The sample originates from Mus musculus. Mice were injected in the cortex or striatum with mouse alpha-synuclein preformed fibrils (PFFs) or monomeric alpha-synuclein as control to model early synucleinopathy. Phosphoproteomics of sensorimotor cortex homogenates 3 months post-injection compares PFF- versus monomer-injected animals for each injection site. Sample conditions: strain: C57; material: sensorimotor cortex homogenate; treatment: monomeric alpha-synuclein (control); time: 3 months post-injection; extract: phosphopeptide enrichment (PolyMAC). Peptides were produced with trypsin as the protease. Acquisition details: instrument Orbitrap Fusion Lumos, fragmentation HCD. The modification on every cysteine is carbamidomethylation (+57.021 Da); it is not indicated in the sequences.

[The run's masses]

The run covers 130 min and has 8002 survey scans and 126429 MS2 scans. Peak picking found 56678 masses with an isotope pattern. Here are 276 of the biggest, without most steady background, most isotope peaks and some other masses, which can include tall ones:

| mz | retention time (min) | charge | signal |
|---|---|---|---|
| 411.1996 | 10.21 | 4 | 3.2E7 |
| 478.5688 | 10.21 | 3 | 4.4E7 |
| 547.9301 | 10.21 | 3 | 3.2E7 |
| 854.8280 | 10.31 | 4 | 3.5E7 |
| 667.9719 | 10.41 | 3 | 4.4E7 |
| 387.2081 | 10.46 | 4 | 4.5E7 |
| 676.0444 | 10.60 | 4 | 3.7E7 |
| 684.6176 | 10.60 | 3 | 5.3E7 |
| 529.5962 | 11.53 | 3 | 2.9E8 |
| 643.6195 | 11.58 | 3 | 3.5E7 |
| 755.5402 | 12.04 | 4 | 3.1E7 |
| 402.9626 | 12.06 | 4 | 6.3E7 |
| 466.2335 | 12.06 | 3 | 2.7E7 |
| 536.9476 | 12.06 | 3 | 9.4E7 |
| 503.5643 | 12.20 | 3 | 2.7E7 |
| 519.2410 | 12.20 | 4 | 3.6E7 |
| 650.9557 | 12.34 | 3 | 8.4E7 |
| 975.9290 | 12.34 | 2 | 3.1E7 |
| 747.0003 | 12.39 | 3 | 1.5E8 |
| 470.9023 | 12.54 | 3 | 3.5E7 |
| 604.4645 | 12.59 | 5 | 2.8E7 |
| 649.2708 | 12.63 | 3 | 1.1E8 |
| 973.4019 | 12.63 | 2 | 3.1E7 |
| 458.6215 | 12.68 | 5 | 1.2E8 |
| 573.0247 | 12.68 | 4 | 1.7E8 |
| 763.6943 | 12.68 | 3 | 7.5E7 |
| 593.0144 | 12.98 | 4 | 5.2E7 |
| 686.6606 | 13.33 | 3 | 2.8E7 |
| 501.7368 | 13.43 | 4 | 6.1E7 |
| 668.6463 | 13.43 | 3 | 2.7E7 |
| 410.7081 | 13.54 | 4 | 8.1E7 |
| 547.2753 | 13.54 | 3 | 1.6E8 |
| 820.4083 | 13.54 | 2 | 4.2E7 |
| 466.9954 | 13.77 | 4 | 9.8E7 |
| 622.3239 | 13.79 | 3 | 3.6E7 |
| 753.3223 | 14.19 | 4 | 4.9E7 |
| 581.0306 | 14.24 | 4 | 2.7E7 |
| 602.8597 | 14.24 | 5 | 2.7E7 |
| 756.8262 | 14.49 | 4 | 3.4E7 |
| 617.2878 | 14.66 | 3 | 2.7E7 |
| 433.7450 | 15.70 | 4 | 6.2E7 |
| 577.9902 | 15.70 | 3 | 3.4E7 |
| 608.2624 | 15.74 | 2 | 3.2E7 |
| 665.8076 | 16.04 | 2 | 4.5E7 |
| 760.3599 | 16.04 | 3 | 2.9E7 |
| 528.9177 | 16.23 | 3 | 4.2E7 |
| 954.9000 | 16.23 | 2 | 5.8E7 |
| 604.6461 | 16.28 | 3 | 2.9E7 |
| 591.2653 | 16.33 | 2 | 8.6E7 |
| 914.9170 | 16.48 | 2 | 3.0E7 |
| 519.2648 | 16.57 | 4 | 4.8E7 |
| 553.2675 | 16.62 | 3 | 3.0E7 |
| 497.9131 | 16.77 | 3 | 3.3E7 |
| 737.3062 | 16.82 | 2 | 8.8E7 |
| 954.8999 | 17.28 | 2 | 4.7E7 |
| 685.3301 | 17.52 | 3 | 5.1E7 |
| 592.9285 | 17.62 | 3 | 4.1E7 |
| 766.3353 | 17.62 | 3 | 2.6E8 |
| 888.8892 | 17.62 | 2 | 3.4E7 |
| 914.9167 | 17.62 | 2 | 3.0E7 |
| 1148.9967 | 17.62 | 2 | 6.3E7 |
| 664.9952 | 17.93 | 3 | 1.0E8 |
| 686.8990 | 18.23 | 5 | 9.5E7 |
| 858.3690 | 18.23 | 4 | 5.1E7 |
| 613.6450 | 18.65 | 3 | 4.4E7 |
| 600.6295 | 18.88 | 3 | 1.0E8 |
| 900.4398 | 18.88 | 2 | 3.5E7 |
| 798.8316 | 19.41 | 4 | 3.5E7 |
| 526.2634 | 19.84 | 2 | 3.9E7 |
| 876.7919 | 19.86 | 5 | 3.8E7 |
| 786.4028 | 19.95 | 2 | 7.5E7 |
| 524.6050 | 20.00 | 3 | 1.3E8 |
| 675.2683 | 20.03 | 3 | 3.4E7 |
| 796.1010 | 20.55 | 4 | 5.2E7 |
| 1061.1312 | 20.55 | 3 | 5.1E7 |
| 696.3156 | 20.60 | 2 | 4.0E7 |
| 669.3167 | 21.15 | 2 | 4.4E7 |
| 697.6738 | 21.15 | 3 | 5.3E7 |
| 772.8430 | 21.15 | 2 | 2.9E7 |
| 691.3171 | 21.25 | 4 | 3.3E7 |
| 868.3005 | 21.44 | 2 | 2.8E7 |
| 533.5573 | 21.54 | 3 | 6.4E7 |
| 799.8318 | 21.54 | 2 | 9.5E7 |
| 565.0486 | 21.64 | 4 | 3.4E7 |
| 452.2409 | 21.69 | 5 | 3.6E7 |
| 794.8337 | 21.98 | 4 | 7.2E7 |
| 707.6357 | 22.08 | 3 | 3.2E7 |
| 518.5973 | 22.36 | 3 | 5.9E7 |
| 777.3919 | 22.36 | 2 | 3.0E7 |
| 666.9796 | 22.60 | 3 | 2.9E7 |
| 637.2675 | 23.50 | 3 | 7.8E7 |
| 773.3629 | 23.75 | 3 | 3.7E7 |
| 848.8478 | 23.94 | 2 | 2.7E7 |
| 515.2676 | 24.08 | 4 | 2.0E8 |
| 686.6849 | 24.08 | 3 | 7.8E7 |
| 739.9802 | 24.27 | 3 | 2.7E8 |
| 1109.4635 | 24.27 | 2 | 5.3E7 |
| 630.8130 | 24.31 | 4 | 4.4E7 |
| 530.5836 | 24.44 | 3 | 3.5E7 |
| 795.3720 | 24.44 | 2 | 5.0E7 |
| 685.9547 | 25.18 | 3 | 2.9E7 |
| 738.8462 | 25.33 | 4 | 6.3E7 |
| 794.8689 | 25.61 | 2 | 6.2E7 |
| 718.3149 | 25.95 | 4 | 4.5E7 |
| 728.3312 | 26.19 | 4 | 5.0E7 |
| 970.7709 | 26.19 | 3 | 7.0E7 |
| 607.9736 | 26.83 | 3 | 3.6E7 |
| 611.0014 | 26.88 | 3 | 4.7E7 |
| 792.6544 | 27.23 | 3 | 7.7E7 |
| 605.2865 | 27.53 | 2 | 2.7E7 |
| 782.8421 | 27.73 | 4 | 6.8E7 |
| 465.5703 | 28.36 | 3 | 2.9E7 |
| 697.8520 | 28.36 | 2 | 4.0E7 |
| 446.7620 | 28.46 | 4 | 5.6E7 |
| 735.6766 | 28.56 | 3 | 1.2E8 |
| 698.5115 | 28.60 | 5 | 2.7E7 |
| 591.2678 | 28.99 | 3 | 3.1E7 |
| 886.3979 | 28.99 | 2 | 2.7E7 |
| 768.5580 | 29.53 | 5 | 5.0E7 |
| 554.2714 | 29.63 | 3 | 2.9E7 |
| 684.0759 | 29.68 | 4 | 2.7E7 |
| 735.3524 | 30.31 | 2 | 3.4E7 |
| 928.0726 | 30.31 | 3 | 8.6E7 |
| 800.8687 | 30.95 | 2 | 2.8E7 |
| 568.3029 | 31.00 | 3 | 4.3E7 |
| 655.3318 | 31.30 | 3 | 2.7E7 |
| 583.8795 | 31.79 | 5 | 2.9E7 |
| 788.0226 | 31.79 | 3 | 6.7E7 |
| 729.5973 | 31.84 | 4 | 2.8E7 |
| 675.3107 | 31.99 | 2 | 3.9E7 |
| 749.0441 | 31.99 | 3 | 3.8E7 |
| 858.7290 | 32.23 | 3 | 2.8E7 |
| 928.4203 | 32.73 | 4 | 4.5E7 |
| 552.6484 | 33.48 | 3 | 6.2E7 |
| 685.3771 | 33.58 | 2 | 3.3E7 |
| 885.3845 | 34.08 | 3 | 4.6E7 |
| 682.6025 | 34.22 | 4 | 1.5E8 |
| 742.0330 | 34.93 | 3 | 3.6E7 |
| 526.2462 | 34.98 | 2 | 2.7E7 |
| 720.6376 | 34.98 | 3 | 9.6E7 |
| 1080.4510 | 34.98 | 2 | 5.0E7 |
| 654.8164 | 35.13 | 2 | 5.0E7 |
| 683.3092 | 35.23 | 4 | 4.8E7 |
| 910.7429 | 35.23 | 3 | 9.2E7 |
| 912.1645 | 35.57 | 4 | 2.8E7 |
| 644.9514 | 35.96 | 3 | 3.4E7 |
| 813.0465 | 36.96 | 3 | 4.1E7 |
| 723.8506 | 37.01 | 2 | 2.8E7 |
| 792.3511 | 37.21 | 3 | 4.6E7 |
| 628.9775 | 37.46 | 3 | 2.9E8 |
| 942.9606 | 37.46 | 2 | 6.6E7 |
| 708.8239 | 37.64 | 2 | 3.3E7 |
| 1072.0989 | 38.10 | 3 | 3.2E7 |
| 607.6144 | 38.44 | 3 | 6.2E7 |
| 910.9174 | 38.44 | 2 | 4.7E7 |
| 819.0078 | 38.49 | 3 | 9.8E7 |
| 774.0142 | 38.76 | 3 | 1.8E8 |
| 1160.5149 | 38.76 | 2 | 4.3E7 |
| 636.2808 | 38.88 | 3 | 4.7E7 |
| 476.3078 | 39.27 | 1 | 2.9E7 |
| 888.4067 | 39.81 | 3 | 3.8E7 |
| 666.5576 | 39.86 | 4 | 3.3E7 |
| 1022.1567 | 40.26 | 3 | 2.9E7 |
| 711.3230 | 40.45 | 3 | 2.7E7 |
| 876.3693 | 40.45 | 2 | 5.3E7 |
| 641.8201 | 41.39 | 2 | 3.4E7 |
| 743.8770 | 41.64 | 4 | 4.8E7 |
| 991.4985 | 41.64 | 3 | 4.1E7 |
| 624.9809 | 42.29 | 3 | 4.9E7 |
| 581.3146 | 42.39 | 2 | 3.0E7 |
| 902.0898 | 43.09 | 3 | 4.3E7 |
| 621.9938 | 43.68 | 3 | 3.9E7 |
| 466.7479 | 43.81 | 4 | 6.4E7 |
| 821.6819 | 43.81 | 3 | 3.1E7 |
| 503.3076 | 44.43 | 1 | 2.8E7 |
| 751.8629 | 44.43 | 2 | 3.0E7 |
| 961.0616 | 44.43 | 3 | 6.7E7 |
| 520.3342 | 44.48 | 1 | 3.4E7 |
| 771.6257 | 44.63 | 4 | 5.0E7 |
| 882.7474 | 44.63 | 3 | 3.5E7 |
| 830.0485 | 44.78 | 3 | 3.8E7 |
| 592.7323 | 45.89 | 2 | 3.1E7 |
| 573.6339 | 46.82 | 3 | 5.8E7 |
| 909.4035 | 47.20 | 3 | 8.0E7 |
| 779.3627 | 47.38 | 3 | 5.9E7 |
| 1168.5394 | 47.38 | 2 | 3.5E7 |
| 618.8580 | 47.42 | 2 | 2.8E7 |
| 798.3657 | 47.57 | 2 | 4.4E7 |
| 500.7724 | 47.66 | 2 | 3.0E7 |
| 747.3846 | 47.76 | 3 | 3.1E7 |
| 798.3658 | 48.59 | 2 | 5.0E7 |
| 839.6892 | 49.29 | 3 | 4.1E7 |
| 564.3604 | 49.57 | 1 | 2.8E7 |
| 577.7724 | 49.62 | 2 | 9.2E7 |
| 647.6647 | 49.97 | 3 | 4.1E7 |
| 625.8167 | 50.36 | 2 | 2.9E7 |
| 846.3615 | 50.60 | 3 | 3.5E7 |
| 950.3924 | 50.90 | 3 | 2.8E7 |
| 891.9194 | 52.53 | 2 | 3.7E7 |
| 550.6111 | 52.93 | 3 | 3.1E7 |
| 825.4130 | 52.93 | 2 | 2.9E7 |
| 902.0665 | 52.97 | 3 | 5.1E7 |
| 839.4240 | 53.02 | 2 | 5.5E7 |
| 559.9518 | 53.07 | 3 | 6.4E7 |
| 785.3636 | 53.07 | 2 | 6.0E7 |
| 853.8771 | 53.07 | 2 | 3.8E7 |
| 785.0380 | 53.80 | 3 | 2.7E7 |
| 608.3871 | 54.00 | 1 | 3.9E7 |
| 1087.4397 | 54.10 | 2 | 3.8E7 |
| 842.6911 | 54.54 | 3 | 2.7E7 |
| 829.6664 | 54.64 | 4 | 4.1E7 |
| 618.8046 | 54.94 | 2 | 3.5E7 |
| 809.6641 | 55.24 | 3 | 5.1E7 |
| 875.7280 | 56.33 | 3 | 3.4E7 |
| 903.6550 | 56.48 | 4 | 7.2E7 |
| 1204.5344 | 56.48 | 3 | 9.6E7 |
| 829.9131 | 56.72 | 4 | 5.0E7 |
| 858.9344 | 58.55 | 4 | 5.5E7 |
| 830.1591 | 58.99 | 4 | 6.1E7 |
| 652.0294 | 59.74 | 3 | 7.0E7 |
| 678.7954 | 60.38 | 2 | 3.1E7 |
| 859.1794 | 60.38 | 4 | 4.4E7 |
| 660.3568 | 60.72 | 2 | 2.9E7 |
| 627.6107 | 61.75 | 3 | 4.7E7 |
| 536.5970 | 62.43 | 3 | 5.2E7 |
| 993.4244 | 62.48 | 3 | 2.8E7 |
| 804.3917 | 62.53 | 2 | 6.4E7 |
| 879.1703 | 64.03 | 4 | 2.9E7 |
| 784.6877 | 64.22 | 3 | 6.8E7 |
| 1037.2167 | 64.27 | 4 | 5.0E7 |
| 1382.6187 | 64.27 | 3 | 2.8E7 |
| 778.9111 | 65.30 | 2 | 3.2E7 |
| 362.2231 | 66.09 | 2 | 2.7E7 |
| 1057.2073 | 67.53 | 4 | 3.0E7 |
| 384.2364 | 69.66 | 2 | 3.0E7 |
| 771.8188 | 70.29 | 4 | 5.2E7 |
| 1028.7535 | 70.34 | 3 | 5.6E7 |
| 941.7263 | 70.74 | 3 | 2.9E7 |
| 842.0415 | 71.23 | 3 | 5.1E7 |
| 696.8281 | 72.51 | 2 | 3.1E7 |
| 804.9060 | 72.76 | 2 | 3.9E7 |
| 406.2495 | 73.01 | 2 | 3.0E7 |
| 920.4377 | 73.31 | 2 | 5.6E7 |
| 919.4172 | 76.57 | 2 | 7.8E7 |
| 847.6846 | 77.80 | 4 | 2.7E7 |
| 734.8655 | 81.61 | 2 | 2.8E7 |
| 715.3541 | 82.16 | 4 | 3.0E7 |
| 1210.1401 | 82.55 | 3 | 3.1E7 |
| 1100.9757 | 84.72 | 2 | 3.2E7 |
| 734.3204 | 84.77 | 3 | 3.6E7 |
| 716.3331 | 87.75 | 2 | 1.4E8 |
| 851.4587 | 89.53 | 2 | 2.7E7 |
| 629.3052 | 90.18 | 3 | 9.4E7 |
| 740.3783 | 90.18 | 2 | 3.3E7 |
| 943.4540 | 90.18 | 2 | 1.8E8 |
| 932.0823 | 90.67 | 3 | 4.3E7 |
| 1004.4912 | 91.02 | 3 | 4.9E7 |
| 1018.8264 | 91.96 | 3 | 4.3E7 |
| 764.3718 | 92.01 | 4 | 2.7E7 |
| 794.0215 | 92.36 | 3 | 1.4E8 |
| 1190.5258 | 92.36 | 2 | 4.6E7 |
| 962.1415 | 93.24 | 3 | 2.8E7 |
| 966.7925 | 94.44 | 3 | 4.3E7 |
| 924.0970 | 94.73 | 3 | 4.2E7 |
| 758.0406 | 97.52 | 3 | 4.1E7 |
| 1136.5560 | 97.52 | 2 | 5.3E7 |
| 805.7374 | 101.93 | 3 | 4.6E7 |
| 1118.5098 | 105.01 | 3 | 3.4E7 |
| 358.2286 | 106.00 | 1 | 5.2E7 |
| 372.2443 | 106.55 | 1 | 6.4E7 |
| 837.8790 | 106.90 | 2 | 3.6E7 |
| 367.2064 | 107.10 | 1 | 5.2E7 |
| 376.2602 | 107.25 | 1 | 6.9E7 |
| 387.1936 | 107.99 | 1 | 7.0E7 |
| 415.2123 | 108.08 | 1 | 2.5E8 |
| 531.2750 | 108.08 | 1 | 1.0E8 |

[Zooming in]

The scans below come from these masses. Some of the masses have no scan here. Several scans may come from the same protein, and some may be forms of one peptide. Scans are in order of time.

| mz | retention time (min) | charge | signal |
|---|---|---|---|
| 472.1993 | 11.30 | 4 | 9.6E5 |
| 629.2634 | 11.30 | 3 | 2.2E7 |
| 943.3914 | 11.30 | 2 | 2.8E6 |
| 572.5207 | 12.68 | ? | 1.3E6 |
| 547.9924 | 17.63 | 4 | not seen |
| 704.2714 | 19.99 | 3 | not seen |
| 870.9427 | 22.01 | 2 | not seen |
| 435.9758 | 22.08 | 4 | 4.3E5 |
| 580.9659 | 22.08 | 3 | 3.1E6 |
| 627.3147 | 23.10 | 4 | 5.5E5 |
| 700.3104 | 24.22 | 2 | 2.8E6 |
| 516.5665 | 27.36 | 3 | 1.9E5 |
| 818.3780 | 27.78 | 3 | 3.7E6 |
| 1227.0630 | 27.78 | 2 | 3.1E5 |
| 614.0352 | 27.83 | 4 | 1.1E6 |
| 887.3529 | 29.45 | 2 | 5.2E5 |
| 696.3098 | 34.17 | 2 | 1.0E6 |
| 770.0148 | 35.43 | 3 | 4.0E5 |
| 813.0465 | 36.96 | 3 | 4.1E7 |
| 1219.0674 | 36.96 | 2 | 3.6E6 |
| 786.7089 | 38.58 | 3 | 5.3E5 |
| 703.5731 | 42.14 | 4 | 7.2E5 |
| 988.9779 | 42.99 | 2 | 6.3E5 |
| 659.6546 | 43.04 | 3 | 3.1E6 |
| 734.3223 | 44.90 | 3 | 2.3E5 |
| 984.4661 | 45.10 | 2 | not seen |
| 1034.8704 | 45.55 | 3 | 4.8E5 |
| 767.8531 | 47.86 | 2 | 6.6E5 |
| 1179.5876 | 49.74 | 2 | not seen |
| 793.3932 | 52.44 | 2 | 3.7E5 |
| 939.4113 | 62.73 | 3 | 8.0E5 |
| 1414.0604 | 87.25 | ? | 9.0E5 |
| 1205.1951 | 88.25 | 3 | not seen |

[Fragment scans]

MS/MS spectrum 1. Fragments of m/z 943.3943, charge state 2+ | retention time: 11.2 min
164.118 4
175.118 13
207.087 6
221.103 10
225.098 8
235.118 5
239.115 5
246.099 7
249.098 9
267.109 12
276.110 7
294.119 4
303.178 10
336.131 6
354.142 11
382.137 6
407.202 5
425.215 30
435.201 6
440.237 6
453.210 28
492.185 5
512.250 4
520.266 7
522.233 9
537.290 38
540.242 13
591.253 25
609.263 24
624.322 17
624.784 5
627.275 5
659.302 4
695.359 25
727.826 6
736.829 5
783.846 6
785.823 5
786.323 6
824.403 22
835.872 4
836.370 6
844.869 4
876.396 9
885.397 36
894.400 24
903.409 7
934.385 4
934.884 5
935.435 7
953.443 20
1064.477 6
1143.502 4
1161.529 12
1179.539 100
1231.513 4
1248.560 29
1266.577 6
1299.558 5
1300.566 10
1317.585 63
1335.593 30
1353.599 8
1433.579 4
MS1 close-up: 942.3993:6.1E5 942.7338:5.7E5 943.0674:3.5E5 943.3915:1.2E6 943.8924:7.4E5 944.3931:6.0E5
Best hit: VSEHSS(+79.97)PEEEASPHQR - high, 99%
Protein: Protein phosphatase 1 regulatory subunit 1B (Ppp1r1b, Q60829)
What each peak is: 175.12: y1, 303.18: y2, 440.24: y3, 537.29: y4, 624.32: y5, 695.36: y6, 824.40: y7, 953.44: y8, 1179.54: y10, 1433.58: y12, 785.82: y13++, 453.21: b4, 540.24: b5, 520.27: y4-NH3, 935.44: y8-H2O, 1064.48: y9-H2O, 1161.53: y10-H2O, 1248.56: y11-H3PO4, 624.78: y11-H3PO4++, 1335.59: y12-H3PO4, 736.83: y13-H3PO4++, 844.87: y15-H3PO4++, 435.20: b4-H2O, 522.23: b5-H2O, 609.26: b6-H3PO4, 425.22: a4, 512.25: a5, 894.40: parent-H3PO4++, 934.39: parent-H2O++, 934.88: parent-NH3++, 207.09: internal HS-H2O, 225.10: internal HS, 235.12: internal PH, 239.12: internal EH-CO, 249.10: internal EH-H2O, 267.11: internal EH, 336.13: internal SEH-H2O, 354.14: internal SEH, 786.32: y13++ isotope

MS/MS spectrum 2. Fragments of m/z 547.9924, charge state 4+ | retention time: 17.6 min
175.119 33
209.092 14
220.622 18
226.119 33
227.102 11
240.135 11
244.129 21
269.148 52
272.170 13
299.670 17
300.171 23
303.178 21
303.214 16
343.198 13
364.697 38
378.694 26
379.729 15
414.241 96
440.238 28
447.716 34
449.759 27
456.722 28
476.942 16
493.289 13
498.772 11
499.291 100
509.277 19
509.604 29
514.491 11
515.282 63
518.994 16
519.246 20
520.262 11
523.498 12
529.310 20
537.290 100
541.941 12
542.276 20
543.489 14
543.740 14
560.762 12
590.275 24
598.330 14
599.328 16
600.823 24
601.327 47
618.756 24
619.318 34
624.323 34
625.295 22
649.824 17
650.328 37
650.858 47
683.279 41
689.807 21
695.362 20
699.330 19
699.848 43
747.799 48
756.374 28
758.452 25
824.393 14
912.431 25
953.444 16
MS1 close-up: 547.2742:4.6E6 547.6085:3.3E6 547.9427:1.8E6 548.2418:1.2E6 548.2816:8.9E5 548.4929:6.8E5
Compared with scan 1, the neutral mass is about 303.17 Da heavier. Recurring here: scan 1's y1, y2, y3, y4, y5, y6 and y8. Moved by the same mass: that scan's b4 to 756.37 (b6 here).
Best hit: FRVSEHSS(+79.97)PEEEASPHQR - medium, 75% or FRVSEHS(+79.97)SPEEEASPHQR - very low, 25%
Protein: Protein phosphatase 1 regulatory subunit 1B (Ppp1r1b, Q60829)
What each peak is for the first candidate: 175.12: y1, 303.18: y2, 440.24: y3, 220.62: y3++, 537.29: y4, 269.15: y4++, 624.32: y5, 695.36: y6, 953.44: y8, 590.28: y10++, 619.32: b5, 756.37: b6, 378.69: b6++, 618.76: b10++, 683.28: b11++, 747.80: b12++, 520.26: y4-NH3, 912.43: b8-H3PO4, 456.72: b8-H3PO4++, 523.50: parent-H3PO4++++, 543.49: parent-H2O++++, 543.74: parent-NH3++++

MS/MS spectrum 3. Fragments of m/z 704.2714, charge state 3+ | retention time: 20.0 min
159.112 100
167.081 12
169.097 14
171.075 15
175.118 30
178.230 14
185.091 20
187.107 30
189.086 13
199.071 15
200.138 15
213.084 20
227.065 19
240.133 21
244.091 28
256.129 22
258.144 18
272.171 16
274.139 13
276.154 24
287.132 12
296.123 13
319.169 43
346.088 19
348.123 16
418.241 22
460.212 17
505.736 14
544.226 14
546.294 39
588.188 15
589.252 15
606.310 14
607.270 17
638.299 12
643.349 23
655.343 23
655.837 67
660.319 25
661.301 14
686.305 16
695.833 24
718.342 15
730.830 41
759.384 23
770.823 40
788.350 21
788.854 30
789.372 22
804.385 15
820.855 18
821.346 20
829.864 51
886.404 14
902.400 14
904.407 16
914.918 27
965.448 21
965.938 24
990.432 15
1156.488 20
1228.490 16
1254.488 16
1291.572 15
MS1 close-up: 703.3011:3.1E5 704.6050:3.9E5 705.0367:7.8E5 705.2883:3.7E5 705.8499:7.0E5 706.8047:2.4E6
Best hit: SVSTPSEAGS(+79.97)QDS(+79.97)GDGAVGSR - very low, 30% or SVSTPS(+79.97)EAGSQDS(+79.97)GDGAVGSR - very low, 25% or SVST(+79.97)PSEAGSQDS(+79.97)GDGAVGSR - very low, 15% or SVS(+79.97)TPSEAGSQDS(+79.97)GDGAVGSR - very low, 5%
Protein: Cytoplasmic dynein 1 intermediate chain 2 (Dync1i2, O88487), if the peptide is right
What each peak is for the first candidate: 175.12: y1, 319.17: y3, 418.24: y4, 546.29: y6, 718.34: y8, 187.11: b2, 274.14: b3, 902.40: y10-H3PO4, 169.10: b2-H2O, 256.13: b3-H2O, 159.11: a2, 244.09: internal DGA

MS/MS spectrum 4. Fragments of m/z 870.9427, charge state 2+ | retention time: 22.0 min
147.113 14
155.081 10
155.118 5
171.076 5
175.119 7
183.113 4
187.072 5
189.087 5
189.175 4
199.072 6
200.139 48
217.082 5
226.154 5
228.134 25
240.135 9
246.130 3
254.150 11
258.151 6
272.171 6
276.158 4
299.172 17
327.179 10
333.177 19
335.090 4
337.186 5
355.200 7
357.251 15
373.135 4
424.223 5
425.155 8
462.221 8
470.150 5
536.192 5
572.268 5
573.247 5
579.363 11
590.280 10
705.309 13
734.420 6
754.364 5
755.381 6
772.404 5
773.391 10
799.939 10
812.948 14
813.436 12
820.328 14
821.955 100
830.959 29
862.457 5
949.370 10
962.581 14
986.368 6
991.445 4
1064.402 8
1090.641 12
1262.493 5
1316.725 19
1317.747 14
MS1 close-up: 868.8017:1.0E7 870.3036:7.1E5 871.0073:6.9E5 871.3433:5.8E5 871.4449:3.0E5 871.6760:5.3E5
Best hit: TRS(+79.97)PEQPGTKPPLPR - fairly high, 95%
Protein: Capping protein inhibiting regulator of actin like (Cracdl, E9Q3M9)
What each peak is: 175.12: y1, 272.17: y2, 579.36: y5, 962.58: y9, 1090.64: y10, 1316.73: y12, 258.15: b2, 425.16: b3, 327.18: b3-H3PO4, 424.22: b4-H3PO4, 573.25: b10-NH3++, 821.96: parent-H3PO4++

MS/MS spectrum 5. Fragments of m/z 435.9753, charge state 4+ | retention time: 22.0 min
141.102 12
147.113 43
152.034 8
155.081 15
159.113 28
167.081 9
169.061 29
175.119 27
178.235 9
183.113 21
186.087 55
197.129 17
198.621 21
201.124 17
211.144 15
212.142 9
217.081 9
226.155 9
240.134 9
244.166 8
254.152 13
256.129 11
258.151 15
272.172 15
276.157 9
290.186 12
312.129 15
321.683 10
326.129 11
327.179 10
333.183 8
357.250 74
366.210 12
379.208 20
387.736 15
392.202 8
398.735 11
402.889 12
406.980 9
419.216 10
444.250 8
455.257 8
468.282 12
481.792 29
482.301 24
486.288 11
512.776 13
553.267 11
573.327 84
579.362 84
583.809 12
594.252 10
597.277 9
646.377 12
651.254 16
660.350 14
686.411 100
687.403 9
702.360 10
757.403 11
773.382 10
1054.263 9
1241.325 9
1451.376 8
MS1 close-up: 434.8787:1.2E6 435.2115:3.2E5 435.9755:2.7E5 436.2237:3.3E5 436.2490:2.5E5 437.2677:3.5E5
The same neutral mass as scan 4, in a different charge state and at about the same time. The peaks in common include scan 4's y1, y2 and y5.
Best hit: TRS(+79.97)PEQPGTKPPLPR - fairly high, 95%
Protein: Capping protein inhibiting regulator of actin like (Cracdl, E9Q3M9)
What each peak is: 175.12: y1, 272.17: y2, 579.36: y5, 290.19: y5++, 481.79: y9++, 651.25: b5, 326.13: b5++, 327.18: b3-H3PO4, 553.27: b5-H3PO4, 256.13: internal PGT

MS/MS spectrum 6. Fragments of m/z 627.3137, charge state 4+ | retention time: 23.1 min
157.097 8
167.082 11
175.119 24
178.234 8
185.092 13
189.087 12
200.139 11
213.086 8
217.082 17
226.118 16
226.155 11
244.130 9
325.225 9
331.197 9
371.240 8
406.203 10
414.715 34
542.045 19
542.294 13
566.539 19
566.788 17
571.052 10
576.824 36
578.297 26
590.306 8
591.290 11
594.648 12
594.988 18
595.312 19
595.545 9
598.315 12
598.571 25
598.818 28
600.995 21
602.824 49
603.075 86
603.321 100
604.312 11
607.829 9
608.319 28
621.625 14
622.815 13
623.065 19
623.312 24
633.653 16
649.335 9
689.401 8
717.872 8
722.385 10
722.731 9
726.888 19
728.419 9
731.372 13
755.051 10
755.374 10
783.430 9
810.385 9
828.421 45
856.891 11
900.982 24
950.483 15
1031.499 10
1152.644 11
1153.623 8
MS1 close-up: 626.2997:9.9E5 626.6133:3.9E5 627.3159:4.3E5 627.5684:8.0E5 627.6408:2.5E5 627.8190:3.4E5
Best hit: KDHNIPQES(+79.97)PKPVKPQGELER - fairly high, 90%
Protein: Myosin-10 (Myh10, Q5SV64)
What each peak is: 175.12: y1, 731.37: y6, 828.42: y7, 414.72: y7++, 1152.64: y10, 576.82: y10++, 689.40: y12++, 633.65: y16+++, 755.05: y19+++, 566.54: y19++++, 244.13: b2, 608.32: b5, 406.20: y7-NH3++, 900.98: y16-H3PO4++, 226.12: b2-H2O, 590.31: b5-H2O, 591.29: b5-NH3, 1031.50: b9-H3PO4, 726.89: b13-H3PO4++, 602.82: parent-H3PO4++++, 622.82: parent-H2O++++, 623.07: parent-NH3++++, 226.16: internal PK, 325.23: internal KPV, 566.79: y19++++ isotope, 603.08: parent-H3PO4++++ isotope, 603.32: parent-H3PO4++++ 2nd isotope, 623.31: parent-NH3++++ isotope

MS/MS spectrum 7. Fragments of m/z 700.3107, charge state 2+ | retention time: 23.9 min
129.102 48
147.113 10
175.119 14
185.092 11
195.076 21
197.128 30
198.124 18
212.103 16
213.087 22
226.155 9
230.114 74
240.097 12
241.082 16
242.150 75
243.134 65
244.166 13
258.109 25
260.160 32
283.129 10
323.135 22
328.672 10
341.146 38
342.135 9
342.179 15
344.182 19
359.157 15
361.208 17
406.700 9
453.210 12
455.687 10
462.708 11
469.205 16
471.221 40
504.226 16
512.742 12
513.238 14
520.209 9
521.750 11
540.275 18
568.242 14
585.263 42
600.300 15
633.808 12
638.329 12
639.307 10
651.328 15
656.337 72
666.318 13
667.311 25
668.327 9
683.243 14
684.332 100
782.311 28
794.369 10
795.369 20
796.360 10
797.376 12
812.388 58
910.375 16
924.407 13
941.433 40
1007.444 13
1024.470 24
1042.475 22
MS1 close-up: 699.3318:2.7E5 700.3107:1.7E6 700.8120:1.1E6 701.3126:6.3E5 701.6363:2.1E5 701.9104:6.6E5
Best hit: SGS(+79.97)KENVQETQI - low, 60% or S(+79.97)GSKENVQETQI - low, 40%
Protein: Leucine-rich repeat-containing protein 4B (Lrrc4b, P0C192)
What each peak is for the first candidate: 260.16: y2, 361.21: y3, 683.24: b6, 782.31: b7, 910.38: b8, 455.69: b8++, 520.21: b9++, 242.15: y2-H2O, 243.13: y2-NH3, 344.18: y3-NH3, 600.30: y5-H2O, 342.18: b4-H3PO4, 471.22: b5-H3PO4, 585.26: b6-H3PO4, 684.33: b7-H3PO4, 812.39: b8-H3PO4, 406.70: b8-H3PO4++, 941.43: b9-H3PO4, 1042.48: b10-H3PO4, 521.75: b10-H3PO4++, 651.33: parent-H3PO4++, 341.15: internal QET-H2O, 359.16: internal QET

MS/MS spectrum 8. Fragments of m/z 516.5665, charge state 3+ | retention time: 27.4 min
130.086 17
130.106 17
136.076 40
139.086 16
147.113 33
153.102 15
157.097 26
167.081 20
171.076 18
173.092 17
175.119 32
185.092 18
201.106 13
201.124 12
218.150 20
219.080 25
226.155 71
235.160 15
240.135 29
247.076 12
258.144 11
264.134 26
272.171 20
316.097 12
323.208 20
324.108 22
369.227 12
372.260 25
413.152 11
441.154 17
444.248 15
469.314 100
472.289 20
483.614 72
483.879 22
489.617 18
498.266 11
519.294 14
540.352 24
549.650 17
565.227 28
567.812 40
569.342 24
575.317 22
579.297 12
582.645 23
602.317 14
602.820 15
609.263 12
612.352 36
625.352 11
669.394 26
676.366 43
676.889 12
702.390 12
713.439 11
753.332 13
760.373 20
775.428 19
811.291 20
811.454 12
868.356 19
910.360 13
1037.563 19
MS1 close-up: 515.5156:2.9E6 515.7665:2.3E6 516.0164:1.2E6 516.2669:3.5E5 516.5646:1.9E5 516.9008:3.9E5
Best hit: DMS(+79.97)PPEGDVAPPKK - high, 99%
Protein: Capping protein inhibiting regulator of actin like (Cracdl, E9Q3M9)
What each peak is: 147.11: y1, 372.26: y3, 469.31: y4, 235.16: y4++, 540.35: y5, 1037.56: y10, 567.81: y11++, 247.08: b2, 130.09: y1-NH3, 602.32: y12-H3PO4++, 316.10: b3-H3PO4, 413.15: b4-H3PO4, 811.29: b8-H3PO4, 910.36: b9-H3PO4, 219.08: a2, 323.21: internal PPK, 602.82: y12-H3PO4++ isotope

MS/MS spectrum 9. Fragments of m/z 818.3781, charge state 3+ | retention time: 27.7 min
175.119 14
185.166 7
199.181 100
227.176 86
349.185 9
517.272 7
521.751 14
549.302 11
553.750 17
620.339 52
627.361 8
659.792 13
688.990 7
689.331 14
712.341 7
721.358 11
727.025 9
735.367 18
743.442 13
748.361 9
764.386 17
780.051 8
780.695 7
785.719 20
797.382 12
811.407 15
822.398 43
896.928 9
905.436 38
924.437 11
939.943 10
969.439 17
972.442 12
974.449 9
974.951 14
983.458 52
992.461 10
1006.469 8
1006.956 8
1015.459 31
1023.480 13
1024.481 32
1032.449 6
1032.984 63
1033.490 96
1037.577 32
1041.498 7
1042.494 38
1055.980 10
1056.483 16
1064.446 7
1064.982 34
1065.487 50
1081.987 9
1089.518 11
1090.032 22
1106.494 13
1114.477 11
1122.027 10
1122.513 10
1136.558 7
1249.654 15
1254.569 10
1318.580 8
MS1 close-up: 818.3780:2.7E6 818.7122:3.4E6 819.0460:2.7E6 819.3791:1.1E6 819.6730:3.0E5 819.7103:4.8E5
Best hit: ILVSSSRPQS(+79.97)PDHM(+15.99)SDASISSR - fairly high, 90%
Protein: Capping protein inhibiting regulator of actin like (Cracdl, E9Q3M9)
What each peak is: 175.12: y1, 349.19: y3, 549.30: y5, 620.34: y6, 735.37: y7, 822.40: y8, 969.44: y9, 1106.49: y10, 553.75: y10++, 1318.58: y12, 659.79: y12++, 1064.45: y19++, 227.18: b2, 743.44: b7, 905.44: y9-CH4SO, 1042.49: y10-CH4SO, 521.75: y10-CH4SO++, 1254.57: y12-CH4SO, 1015.46: y19-H3PO4++, 1032.45: y19-CH4SO++, 1037.58: b10-H3PO4, 1249.65: b12-H3PO4, 199.18: a2, 785.72: parent-H3PO4+++

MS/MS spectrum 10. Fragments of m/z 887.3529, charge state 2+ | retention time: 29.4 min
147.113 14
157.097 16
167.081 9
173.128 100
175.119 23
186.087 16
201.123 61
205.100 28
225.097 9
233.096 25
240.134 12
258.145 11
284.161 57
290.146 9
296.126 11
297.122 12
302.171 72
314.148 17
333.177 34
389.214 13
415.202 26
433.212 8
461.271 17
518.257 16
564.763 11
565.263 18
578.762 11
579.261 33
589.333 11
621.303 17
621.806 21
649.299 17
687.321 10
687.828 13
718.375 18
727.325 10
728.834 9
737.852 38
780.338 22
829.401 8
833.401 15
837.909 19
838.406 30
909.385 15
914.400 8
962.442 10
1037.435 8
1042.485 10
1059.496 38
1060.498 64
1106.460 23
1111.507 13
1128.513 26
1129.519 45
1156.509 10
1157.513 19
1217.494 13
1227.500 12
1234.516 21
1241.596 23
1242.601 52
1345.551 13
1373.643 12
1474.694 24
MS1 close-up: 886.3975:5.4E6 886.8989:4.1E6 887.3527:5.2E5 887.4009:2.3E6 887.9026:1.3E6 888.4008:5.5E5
Best hit: GAGQQQS(+79.97)QEMMEVDR - high, 99%
Protein: Protein phosphatase 1 regulatory subunit 7 (Ppp1r7, Q3UM45)
What each peak is: 175.12: y1, 290.15: y2, 389.21: y3, 518.26: y4, 649.30: y5, 780.34: y6, 909.39: y7, 1037.44: y8, 186.09: b3, 314.15: b4, 1106.46: y9-H3PO4, 1234.52: y10-H3PO4, 297.12: b4-NH3

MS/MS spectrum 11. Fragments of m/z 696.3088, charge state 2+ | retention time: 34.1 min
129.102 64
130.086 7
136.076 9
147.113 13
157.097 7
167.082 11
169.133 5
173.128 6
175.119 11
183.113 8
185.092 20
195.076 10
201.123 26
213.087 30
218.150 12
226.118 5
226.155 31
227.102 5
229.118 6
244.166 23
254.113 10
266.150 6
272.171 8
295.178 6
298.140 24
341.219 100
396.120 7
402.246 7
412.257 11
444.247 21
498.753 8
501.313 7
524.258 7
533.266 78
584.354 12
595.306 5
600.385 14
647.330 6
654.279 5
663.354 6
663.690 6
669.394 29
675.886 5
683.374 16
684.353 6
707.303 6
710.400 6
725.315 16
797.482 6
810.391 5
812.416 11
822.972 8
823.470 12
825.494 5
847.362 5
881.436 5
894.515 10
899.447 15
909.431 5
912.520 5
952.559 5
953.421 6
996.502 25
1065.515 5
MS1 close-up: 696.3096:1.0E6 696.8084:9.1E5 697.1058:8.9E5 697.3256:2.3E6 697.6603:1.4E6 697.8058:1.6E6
Best hit: DLS(+79.97)PSEGDVAPPK - high, 99%
Protein: Capping protein inhibiting regulator of actin like (Cracdl, E9Q3M9)
What each peak is: 147.11: y1, 244.17: y2, 341.22: y3, 412.26: y4, 683.37: y7, 812.42: y8, 899.45: y9, 996.50: y10, 498.75: y10++, 229.12: b2, 396.12: b3, 129.10: y1-H2O, 130.09: y1-NH3, 226.16: y2-H2O, 881.44: y9-H2O, 1065.52: y11-H3PO4, 533.27: y11-H3PO4++, 298.14: b3-H3PO4, 953.42: b10-H3PO4, 201.12: a2, 157.10: internal PS-CO, 167.08: internal PS-H2O, 185.09: internal PS, 266.15: internal APP

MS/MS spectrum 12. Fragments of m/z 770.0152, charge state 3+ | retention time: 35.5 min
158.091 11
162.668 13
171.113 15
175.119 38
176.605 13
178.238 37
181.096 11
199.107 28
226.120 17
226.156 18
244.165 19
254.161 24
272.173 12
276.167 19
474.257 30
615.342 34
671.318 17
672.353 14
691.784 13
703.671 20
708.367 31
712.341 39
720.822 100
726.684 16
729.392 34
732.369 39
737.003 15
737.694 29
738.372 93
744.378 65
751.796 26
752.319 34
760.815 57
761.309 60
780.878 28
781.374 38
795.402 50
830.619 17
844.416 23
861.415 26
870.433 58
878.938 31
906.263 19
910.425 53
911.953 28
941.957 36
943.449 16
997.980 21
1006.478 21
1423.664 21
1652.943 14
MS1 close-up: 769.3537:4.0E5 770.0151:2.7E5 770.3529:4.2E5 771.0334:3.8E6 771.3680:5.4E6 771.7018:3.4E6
Best hit: TPEGS(+79.97)PVHGSGPSKDSFGELSR - fairly high, 90%
Protein: Adenomatous polyposis coli protein 2 (Apc2, Q9Z1K7)
What each peak is: 175.12: y1, 708.37: y6, 795.40: y7, 910.43: y8, 1423.66: y14, 712.34: y14++, 780.88: y15++, 878.94: y17++, 199.11: b2, 158.09: y1-NH3, 870.43: y17-NH3++, 941.96: y19-H3PO4++, 1006.48: y20-H3PO4++, 181.10: b2-H2O, 171.11: a2, 781.37: y15++ isotope

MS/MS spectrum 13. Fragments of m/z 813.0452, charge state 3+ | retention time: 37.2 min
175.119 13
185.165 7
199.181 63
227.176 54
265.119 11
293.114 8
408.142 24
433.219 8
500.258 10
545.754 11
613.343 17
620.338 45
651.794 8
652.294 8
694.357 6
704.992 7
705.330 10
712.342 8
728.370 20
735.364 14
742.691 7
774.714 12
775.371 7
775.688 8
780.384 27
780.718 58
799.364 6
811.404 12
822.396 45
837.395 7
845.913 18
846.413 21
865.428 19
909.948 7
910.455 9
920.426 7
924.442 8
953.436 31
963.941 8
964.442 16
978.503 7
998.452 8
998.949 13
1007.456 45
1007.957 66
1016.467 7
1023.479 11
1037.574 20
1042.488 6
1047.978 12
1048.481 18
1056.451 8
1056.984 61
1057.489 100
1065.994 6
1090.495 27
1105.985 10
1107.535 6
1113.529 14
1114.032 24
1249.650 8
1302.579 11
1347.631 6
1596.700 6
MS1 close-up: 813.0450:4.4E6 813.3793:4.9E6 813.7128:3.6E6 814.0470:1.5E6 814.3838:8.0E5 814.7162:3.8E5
Compared with scan 9, this peptide measures about 16.00 Da lighter. Shared peaks include that scan's b2, y1, y6, y7 and y8. Shifted by that mass, divided by the ion's charge: that scan's y9 to 953.44, y10 to 1090.50, y10++ to 545.75, y12 to 1302.58, y12++ to 651.79.
Best hit: ILVSSSRPQS(+79.97)PDHMSDASISSR - fairly high, 85% or ILVSSS(+79.97)RPQSPDHMSDASISSR - very low, 10%
Protein: Capping protein inhibiting regulator of actin like (Cracdl, E9Q3M9)
What each peak is for the first candidate: 175.12: y1, 620.34: y6, 735.36: y7, 822.40: y8, 953.44: y9, 1090.50: y10, 545.75: y10++, 1302.58: y12, 651.79: y12++, 1056.45: y19++, 1105.99: y20++, 227.18: b2, 1347.63: b12, 1596.70: y15-H3PO4, 920.43: y17-H3PO4++, 963.94: y18-H3PO4++, 1007.46: y19-H3PO4++, 1056.98: y20-H3PO4++, 1113.53: y21-H3PO4++, 1037.57: b10-H3PO4, 1249.65: b12-H3PO4, 799.36: b14-H2O++, 199.18: a2, 780.38: parent-H3PO4+++, 652.29: y12++ isotope, 780.72: parent-H3PO4+++ isotope, 964.44: y18-H3PO4++ isotope, 1007.96: y19-H3PO4++ isotope, 1057.49: y20-H3PO4++ isotope, 1114.03: y21-H3PO4++ isotope

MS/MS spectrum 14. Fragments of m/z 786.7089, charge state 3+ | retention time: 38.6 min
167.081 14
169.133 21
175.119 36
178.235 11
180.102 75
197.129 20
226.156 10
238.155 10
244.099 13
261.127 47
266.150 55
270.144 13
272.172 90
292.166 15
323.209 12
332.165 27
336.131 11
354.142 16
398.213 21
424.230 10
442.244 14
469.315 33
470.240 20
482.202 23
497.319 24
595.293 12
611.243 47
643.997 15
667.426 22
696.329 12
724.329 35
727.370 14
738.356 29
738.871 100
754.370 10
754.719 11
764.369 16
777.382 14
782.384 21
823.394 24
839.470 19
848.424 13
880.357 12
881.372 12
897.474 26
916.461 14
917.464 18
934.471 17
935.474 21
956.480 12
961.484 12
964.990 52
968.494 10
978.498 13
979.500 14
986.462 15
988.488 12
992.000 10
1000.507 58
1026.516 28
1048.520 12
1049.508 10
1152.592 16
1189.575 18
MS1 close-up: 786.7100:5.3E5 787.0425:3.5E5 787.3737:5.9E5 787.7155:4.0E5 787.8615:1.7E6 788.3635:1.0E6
Best hit: IM(+15.99)APPERDLS(+79.97)PSEGDVAPPKR - fairly high, 85%
Protein: Capping protein inhibiting regulator of actin like (Cracdl, E9Q3M9)
What each peak is: 175.12: y1, 497.32: y4, 667.43: y6, 839.47: y8, 1152.59: y11, 1049.51: y19++, 261.13: b2, 332.17: b3, 916.46: y17-H3PO4++, 964.99: y18-H3PO4++, 1000.51: y19-H3PO4++, 197.13: b2-CH4SO, 266.15: internal APP, 323.21: internal PPK

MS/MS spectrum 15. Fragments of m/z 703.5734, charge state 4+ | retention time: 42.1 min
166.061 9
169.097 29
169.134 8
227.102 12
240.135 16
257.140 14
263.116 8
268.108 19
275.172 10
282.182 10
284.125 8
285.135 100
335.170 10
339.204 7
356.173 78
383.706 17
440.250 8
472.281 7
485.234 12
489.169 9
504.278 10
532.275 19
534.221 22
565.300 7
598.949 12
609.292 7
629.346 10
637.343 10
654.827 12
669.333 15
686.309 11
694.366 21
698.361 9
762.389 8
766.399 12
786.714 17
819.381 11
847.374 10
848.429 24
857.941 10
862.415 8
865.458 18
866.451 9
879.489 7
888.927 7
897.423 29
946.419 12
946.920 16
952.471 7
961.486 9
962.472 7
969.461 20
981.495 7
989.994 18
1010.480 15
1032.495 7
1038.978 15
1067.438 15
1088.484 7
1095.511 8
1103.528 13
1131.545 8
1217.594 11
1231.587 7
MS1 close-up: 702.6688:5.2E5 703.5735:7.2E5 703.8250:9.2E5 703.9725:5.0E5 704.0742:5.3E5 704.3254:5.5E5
Best hit: FHAPALGPEPAART(+79.97)PEGS(+79.97)PVHGSGPSK - fairly high, 90%
Protein: Adenomatous polyposis coli protein 2 (Apc2, Q9Z1K7)
What each peak is: 532.28: y6, 669.33: y7, 335.17: y7++, 865.46: y9, 946.42: y18++, 819.38: y24+++, 285.14: b2, 356.17: b3, 637.34: b6, 694.37: b7, 848.43: y9-NH3, 1217.59: y13-H3PO4, 609.29: y13-H3PO4++, 897.42: y18-H3PO4++, 1010.48: y20-H3PO4++, 1038.98: y21-H3PO4++, 1095.51: y22-H3PO4++, 257.14: a2, 169.10: internal AP, 227.10: internal PE, 240.14: internal APA, 282.18: internal PAL, 284.13: internal GPE, 339.20: internal PALG, 565.30: internal PALGPE, 946.92: y18++ isotope

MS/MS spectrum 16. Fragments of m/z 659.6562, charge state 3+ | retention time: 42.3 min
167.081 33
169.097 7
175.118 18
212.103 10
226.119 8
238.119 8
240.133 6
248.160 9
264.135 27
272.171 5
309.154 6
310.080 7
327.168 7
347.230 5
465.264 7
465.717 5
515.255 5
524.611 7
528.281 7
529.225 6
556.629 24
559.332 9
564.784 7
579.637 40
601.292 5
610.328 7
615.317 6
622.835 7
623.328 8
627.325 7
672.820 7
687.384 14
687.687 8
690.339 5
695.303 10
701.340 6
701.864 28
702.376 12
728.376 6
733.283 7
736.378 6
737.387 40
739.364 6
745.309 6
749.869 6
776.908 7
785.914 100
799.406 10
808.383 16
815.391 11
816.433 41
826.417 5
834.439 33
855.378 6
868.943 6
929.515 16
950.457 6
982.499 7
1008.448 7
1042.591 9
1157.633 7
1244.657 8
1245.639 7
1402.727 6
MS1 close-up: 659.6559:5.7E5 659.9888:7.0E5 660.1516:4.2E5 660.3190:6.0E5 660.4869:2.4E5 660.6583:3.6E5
Best hit: AAS(+79.97)PPASASDLIEQQQKR - high, 99%
Protein: Striatin-interacting protein 1 (Strip1, Q8C079)
What each peak is: 175.12: y1, 559.33: y4, 687.38: y5, 816.43: y6, 929.52: y7, 465.26: y7++, 1042.59: y8, 1157.63: y9, 1244.66: y10, 622.84: y10++, 1402.73: y12, 701.86: y12++, 737.39: y13++, 785.91: y14++, 834.44: y15++, 556.63: y15+++, 310.08: b3, 733.28: b8, 799.41: y6-NH3, 728.38: y13-H2O++, 776.91: y14-H2O++, 868.94: y16-H3PO4++, 212.10: b3-H3PO4, 309.15: b4-H3PO4, 950.46: b11-H3PO4, 169.10: internal PA, 327.17: internal PASA, 529.23: internal PASASD

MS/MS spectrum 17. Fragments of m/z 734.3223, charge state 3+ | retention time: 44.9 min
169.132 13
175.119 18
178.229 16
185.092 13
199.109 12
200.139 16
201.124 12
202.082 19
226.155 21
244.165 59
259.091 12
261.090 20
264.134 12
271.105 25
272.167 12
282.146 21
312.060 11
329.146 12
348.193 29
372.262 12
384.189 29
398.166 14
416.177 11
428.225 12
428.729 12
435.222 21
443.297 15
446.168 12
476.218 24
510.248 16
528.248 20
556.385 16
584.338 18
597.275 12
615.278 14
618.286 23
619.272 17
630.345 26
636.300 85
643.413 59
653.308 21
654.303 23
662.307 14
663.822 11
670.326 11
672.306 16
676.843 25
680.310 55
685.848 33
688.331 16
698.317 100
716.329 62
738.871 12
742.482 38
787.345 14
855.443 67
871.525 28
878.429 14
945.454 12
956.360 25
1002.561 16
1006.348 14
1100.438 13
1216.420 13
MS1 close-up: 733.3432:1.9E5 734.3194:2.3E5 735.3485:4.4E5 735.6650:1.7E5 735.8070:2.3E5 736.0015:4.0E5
Best hit: SGS(+79.97)PSDNSGAEEMEVSLAKPK via the M+1 peak - low, 40% or SGSPSDNS(+79.97)GAEEMEVSLAKPK via the M+1 peak - very low, 35% or S(+79.97)GSPSDNSGAEEMEVSLAKPK via the M+1 peak - very low, 15% or SGSPS(+79.97)DNSGAEEMEVSLAKPK via the M+1 peak - very low, 10%
Protein: RAC-alpha serine/threonine-protein kinase (Akt1, P31750)
What each peak is for the first candidate: 244.17: y2, 372.26: y3, 443.30: y4, 556.39: y5, 643.41: y6, 742.48: y7, 871.53: y8, 1002.56: y9, 312.06: b3, 226.16: y2-H2O, 685.85: y13-H2O++, 398.17: b5-H3PO4

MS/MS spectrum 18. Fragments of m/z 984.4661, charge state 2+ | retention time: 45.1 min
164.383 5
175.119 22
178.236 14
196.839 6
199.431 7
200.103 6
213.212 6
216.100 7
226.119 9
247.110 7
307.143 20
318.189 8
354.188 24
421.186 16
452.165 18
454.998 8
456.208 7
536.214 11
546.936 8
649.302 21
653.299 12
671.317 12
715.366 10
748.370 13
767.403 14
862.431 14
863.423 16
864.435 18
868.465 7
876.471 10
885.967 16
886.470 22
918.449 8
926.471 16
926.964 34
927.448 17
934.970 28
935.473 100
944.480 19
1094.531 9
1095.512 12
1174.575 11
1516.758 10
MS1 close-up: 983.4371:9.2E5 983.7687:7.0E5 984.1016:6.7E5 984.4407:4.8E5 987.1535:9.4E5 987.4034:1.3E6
Best hit: NRT(+79.97)PSDVKELVLDNCK - high, 98%
Protein: Acidic leucine-rich nuclear phosphoprotein 32 family member A (Anp32a, O35381)
What each peak is: 307.14: y2, 421.19: y3, 536.21: y4, 649.30: y5, 748.37: y6, 1516.76: y13, 927.45: y15++, 452.17: b3, 918.45: y15-H2O++, 354.19: b3-H3PO4, 653.30: b6-H3PO4, 862.43: b15-H3PO4++, 935.47: parent-H3PO4++

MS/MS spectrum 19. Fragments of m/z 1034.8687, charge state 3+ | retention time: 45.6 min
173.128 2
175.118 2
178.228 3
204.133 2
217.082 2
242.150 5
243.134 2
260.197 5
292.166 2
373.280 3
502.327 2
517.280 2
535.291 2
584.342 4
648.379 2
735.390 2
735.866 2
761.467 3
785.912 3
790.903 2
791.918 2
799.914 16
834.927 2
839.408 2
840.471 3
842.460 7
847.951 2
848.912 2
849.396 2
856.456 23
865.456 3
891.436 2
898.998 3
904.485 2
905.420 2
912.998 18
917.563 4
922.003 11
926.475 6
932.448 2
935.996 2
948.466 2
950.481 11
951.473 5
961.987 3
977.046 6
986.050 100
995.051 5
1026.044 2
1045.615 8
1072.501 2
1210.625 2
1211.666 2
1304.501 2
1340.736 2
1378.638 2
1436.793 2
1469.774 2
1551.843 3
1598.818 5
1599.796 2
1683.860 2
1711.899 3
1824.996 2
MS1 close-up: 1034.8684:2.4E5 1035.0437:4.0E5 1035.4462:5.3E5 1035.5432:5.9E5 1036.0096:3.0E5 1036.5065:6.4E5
Best hit: NITVLFLHCNKLETLPEEMGDMQKLK via the M+1 peak - low, 40%
Protein: Erbin (Erbin, Q80TH2), if the peptide is right
What each peak is: 260.20: y2, 950.48: y8, 1340.74: b11, 791.92: b13++, 1683.86: b14, 842.46: b14++, 899.00: b15++, 1436.79: b12-NH3

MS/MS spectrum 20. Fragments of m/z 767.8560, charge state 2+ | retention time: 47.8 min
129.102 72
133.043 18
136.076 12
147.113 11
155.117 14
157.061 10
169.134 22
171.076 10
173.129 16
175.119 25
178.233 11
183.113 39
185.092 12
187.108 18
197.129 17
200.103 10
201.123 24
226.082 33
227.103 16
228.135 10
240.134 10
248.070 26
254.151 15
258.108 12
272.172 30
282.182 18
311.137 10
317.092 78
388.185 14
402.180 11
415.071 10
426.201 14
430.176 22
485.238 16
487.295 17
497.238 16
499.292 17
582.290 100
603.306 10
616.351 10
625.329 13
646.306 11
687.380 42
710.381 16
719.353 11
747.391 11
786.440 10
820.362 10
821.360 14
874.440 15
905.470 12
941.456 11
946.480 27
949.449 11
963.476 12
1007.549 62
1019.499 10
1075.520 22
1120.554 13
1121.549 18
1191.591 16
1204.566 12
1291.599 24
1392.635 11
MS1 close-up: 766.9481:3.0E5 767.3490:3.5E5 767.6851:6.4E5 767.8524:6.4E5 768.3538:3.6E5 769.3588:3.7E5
Best hit: SCS(+79.97)IPSIKPPPGTN - fairly high, 95%
Protein: Keratin-like protein KRT222 (Krt222, Q8CCX5) (or a close relative)
What each peak is: 388.19: y4, 485.24: y5, 582.29: y6, 710.38: y7, 1007.55: y10, 248.07: b2, 415.07: b3, 317.09: b3-H3PO4, 430.18: b4-H3PO4, 133.04: immonium C(cam)

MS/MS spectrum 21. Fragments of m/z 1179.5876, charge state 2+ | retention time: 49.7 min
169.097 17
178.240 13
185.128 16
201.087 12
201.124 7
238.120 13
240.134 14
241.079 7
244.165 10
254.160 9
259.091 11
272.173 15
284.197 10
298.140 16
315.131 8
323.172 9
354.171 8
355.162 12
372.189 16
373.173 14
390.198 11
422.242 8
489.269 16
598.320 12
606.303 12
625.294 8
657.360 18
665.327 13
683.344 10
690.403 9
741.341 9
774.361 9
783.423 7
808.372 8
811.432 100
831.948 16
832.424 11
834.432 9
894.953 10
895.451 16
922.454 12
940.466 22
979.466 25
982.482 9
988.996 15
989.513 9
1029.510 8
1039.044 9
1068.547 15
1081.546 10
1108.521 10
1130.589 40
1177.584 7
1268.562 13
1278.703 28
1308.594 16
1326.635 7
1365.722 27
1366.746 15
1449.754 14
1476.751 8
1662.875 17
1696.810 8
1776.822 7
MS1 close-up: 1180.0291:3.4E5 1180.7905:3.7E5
Best hit: ALVTSGS(+79.97)PAESPLKEPGPAVQDK - fairly high, 95%
Protein: Capping protein inhibiting regulator of actin like (Cracdl, E9Q3M9)
What each peak is: 390.20: y3, 489.27: y4, 657.36: y6, 811.43: y8, 940.47: y9, 1278.70: y12, 1365.72: y13, 783.42: y15++, 1662.88: y16, 831.95: y16++, 185.13: b2, 284.20: b3, 774.36: b15++, 372.19: y3-H2O, 373.17: y3-NH3, 922.45: y9-H2O, 1476.75: y14-H2O, 894.95: y18-H3PO4++, 989.00: y20-H3PO4++, 598.32: b7-H3PO4, 895.45: b10-H3PO4, 982.48: b11-H3PO4, 1449.75: b15-H3PO4, 1130.59: parent-H3PO4++, 169.10: internal PA, 201.09: internal AE, 201.12: internal VT, 298.14: internal PAE, 323.17: internal PGPA, 422.24: internal PGPAV

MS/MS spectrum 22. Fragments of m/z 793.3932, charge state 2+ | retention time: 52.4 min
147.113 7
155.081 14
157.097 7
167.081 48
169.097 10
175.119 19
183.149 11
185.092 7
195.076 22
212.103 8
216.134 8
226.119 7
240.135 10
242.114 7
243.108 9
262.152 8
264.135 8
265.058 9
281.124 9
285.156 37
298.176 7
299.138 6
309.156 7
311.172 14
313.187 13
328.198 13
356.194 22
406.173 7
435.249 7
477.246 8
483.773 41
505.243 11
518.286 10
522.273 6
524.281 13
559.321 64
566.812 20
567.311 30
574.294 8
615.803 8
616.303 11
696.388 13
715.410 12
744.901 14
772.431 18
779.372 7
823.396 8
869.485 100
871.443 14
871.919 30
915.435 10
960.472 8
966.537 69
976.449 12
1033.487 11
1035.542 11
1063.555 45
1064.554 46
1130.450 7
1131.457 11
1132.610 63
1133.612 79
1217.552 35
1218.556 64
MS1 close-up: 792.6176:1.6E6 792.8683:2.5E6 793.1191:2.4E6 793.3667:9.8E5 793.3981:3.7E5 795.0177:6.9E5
Best hit: LGNAPS(+79.97)PPGGVPSLSR - high, 99%
Protein: Transmembrane protein 74B (Tmem74b, Q8BRL3)
What each peak is: 175.12: y1, 262.15: y2, 559.32: y5, 715.41: y7, 772.43: y8, 869.49: y9, 435.25: y9++, 966.54: y10, 483.77: y10++, 615.80: y12++, 285.16: b3, 356.19: b4, 518.29: y11-H3PO4++, 1132.61: y12-H3PO4, 566.81: y12-H3PO4++, 522.27: b6-H3PO4, 328.20: a4, 155.08: internal PG, 157.10: internal GV, 167.08: internal PS-H2O, 169.10: internal AP, 185.09: internal PS, 212.10: internal PGG, 243.11: internal GNA, 265.06: internal PS(+79.97), 298.18: internal PSL, 309.16: internal PPGG, 311.17: internal PGGV, 616.30: y12++ isotope, 1133.61: y12-H3PO4 isotope

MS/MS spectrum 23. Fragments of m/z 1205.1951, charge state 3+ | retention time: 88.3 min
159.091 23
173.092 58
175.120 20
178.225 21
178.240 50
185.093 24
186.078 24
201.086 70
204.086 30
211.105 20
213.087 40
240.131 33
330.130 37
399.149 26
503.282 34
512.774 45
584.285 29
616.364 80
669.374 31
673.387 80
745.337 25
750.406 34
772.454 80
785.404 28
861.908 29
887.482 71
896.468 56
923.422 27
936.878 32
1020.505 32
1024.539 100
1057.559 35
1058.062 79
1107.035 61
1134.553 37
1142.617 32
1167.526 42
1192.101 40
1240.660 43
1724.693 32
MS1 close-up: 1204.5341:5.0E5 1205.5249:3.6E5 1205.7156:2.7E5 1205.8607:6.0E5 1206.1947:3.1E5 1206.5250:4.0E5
Best hit: AEETGMS(+79.97)SEDDGLPRS(+79.97)PPEMSLLHDVGPGTTIK - low, 40% or AEETGMSS(+79.97)EDDGLPRS(+79.97)PPEMSLLHDVGPGTTIK - low, 40% or AEET(+79.97)GMSSEDDGLPRS(+79.97)PPEMSLLHDVGPGTTIK - very low, 10%
Protein: Capping protein inhibiting regulator of actin like (Cracdl, E9Q3M9)
What each peak is for the first candidate: 616.36: y6, 673.39: y7, 772.45: y8, 887.48: y9, 1024.54: y10, 512.77: y10++, 669.37: y13++, 896.47: y17++, 201.09: b2, 330.13: b3, 1057.56: y20-H3PO4++, 1142.62: y22-H3PO4++, 173.09: a2, 1058.06: y20-H3PO4++ isotope

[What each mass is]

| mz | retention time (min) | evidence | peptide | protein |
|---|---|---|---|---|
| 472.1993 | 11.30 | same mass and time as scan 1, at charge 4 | VSEHSS(+79.97)PEEEASPHQR | Ppp1r1b |
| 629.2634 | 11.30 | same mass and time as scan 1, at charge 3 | VSEHSS(+79.97)PEEEASPHQR | Ppp1r1b |
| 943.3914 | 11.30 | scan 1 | VSEHSS(+79.97)PEEEASPHQR | Ppp1r1b |
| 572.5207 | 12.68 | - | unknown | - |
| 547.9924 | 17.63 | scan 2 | FRVSEHSS(+79.97)PEEEASPHQR (site uncertain) | Ppp1r1b |
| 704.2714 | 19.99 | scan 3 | SVSTPSEAGS(+79.97)QDS(+79.97)GDGAVGSR (only a guess) | Dync1i2, if the peptide is right |
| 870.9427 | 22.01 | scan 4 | TRS(+79.97)PEQPGTKPPLPR | Cracdl |
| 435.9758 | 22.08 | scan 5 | TRS(+79.97)PEQPGTKPPLPR | Cracdl |
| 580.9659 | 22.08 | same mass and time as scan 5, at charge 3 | TRS(+79.97)PEQPGTKPPLPR | Cracdl |
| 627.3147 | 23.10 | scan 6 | KDHNIPQES(+79.97)PKPVKPQGELER | Myh10 |
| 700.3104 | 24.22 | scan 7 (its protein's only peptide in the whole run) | SGS(+79.97)KENVQETQI (site uncertain) | Lrrc4b (rests on one peptide) |
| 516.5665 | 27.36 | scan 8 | DMS(+79.97)PPEGDVAPPKK | Cracdl |
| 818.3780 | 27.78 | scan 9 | ILVSSSRPQS(+79.97)PDHM(+15.99)SDASISSR | Cracdl |
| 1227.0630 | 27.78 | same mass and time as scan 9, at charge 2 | ILVSSSRPQS(+79.97)PDHM(+15.99)SDASISSR | Cracdl |
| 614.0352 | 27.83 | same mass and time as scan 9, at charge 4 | ILVSSSRPQS(+79.97)PDHM(+15.99)SDASISSR | Cracdl |
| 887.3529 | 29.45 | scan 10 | GAGQQQS(+79.97)QEMMEVDR | Ppp1r7 |
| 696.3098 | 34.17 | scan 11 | DLS(+79.97)PSEGDVAPPK | Cracdl |
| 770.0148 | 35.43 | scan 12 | TPEGS(+79.97)PVHGSGPSKDSFGELSR | Apc2 |
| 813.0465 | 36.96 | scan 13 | ILVSSSRPQS(+79.97)PDHMSDASISSR (site uncertain) | Cracdl |
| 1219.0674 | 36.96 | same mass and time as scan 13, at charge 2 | ILVSSSRPQS(+79.97)PDHMSDASISSR (site uncertain) | Cracdl |
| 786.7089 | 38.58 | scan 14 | IM(+15.99)APPERDLS(+79.97)PSEGDVAPPKR | Cracdl |
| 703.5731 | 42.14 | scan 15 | FHAPALGPEPAART(+79.97)PEGS(+79.97)PVHGSGPSK | Apc2 |
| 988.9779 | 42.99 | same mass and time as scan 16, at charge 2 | AAS(+79.97)PPASASDLIEQQQKR | Strip1 |
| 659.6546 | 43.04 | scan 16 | AAS(+79.97)PPASASDLIEQQQKR | Strip1 |
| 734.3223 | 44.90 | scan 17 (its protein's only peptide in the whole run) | SGS(+79.97)PSDNSGAEEMEVSLAKPK via the M+1 peak (site uncertain) | Akt1 (rests on one peptide) |
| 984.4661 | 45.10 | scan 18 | NRT(+79.97)PSDVKELVLDNCK | Anp32a |
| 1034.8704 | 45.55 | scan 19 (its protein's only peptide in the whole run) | NITVLFLHCNKLETLPEEMGDMQKLK via the M+1 peak (only a guess) | Erbin, if the peptide is right (rests on one peptide) |
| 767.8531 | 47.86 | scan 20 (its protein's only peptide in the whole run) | SCS(+79.97)IPSIKPPPGTN | Krt222 (or a close relative) (rests on one peptide) |
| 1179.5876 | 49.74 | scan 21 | ALVTSGS(+79.97)PAESPLKEPGPAVQDK | Cracdl |
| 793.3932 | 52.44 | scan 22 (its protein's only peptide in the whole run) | LGNAPS(+79.97)PPGGVPSLSR | Tmem74b (rests on one peptide) |
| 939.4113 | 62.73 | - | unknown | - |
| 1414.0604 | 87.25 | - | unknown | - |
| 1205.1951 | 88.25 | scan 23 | AEETGMS(+79.97)SEDDGLPRS(+79.97)PPEMSLLHDVGPGTTIK (site uncertain) | Cracdl |

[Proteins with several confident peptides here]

- Scans 1 and 2: 2 peptides of Protein phosphatase 1 regulatory subunit 1B (Ppp1r1b, Q60829). These scans cover residues 39-56 of its 194 residues.
- Scans 4, 5, 8, 9, 11, 13, 14, 21 and 23: 7 peptides of Capping protein inhibiting regulator of actin like (Cracdl, E9Q3M9). These scans cover residues 147-201, 505-518, 603-623, 724-746 and 959-973 of its 1175 residues.
- Scans 12 and 15: 2 peptides of Adenomatous polyposis coli protein 2 (Apc2, Q9Z1K7). These scans cover residues 91-125 of its 2274 residues.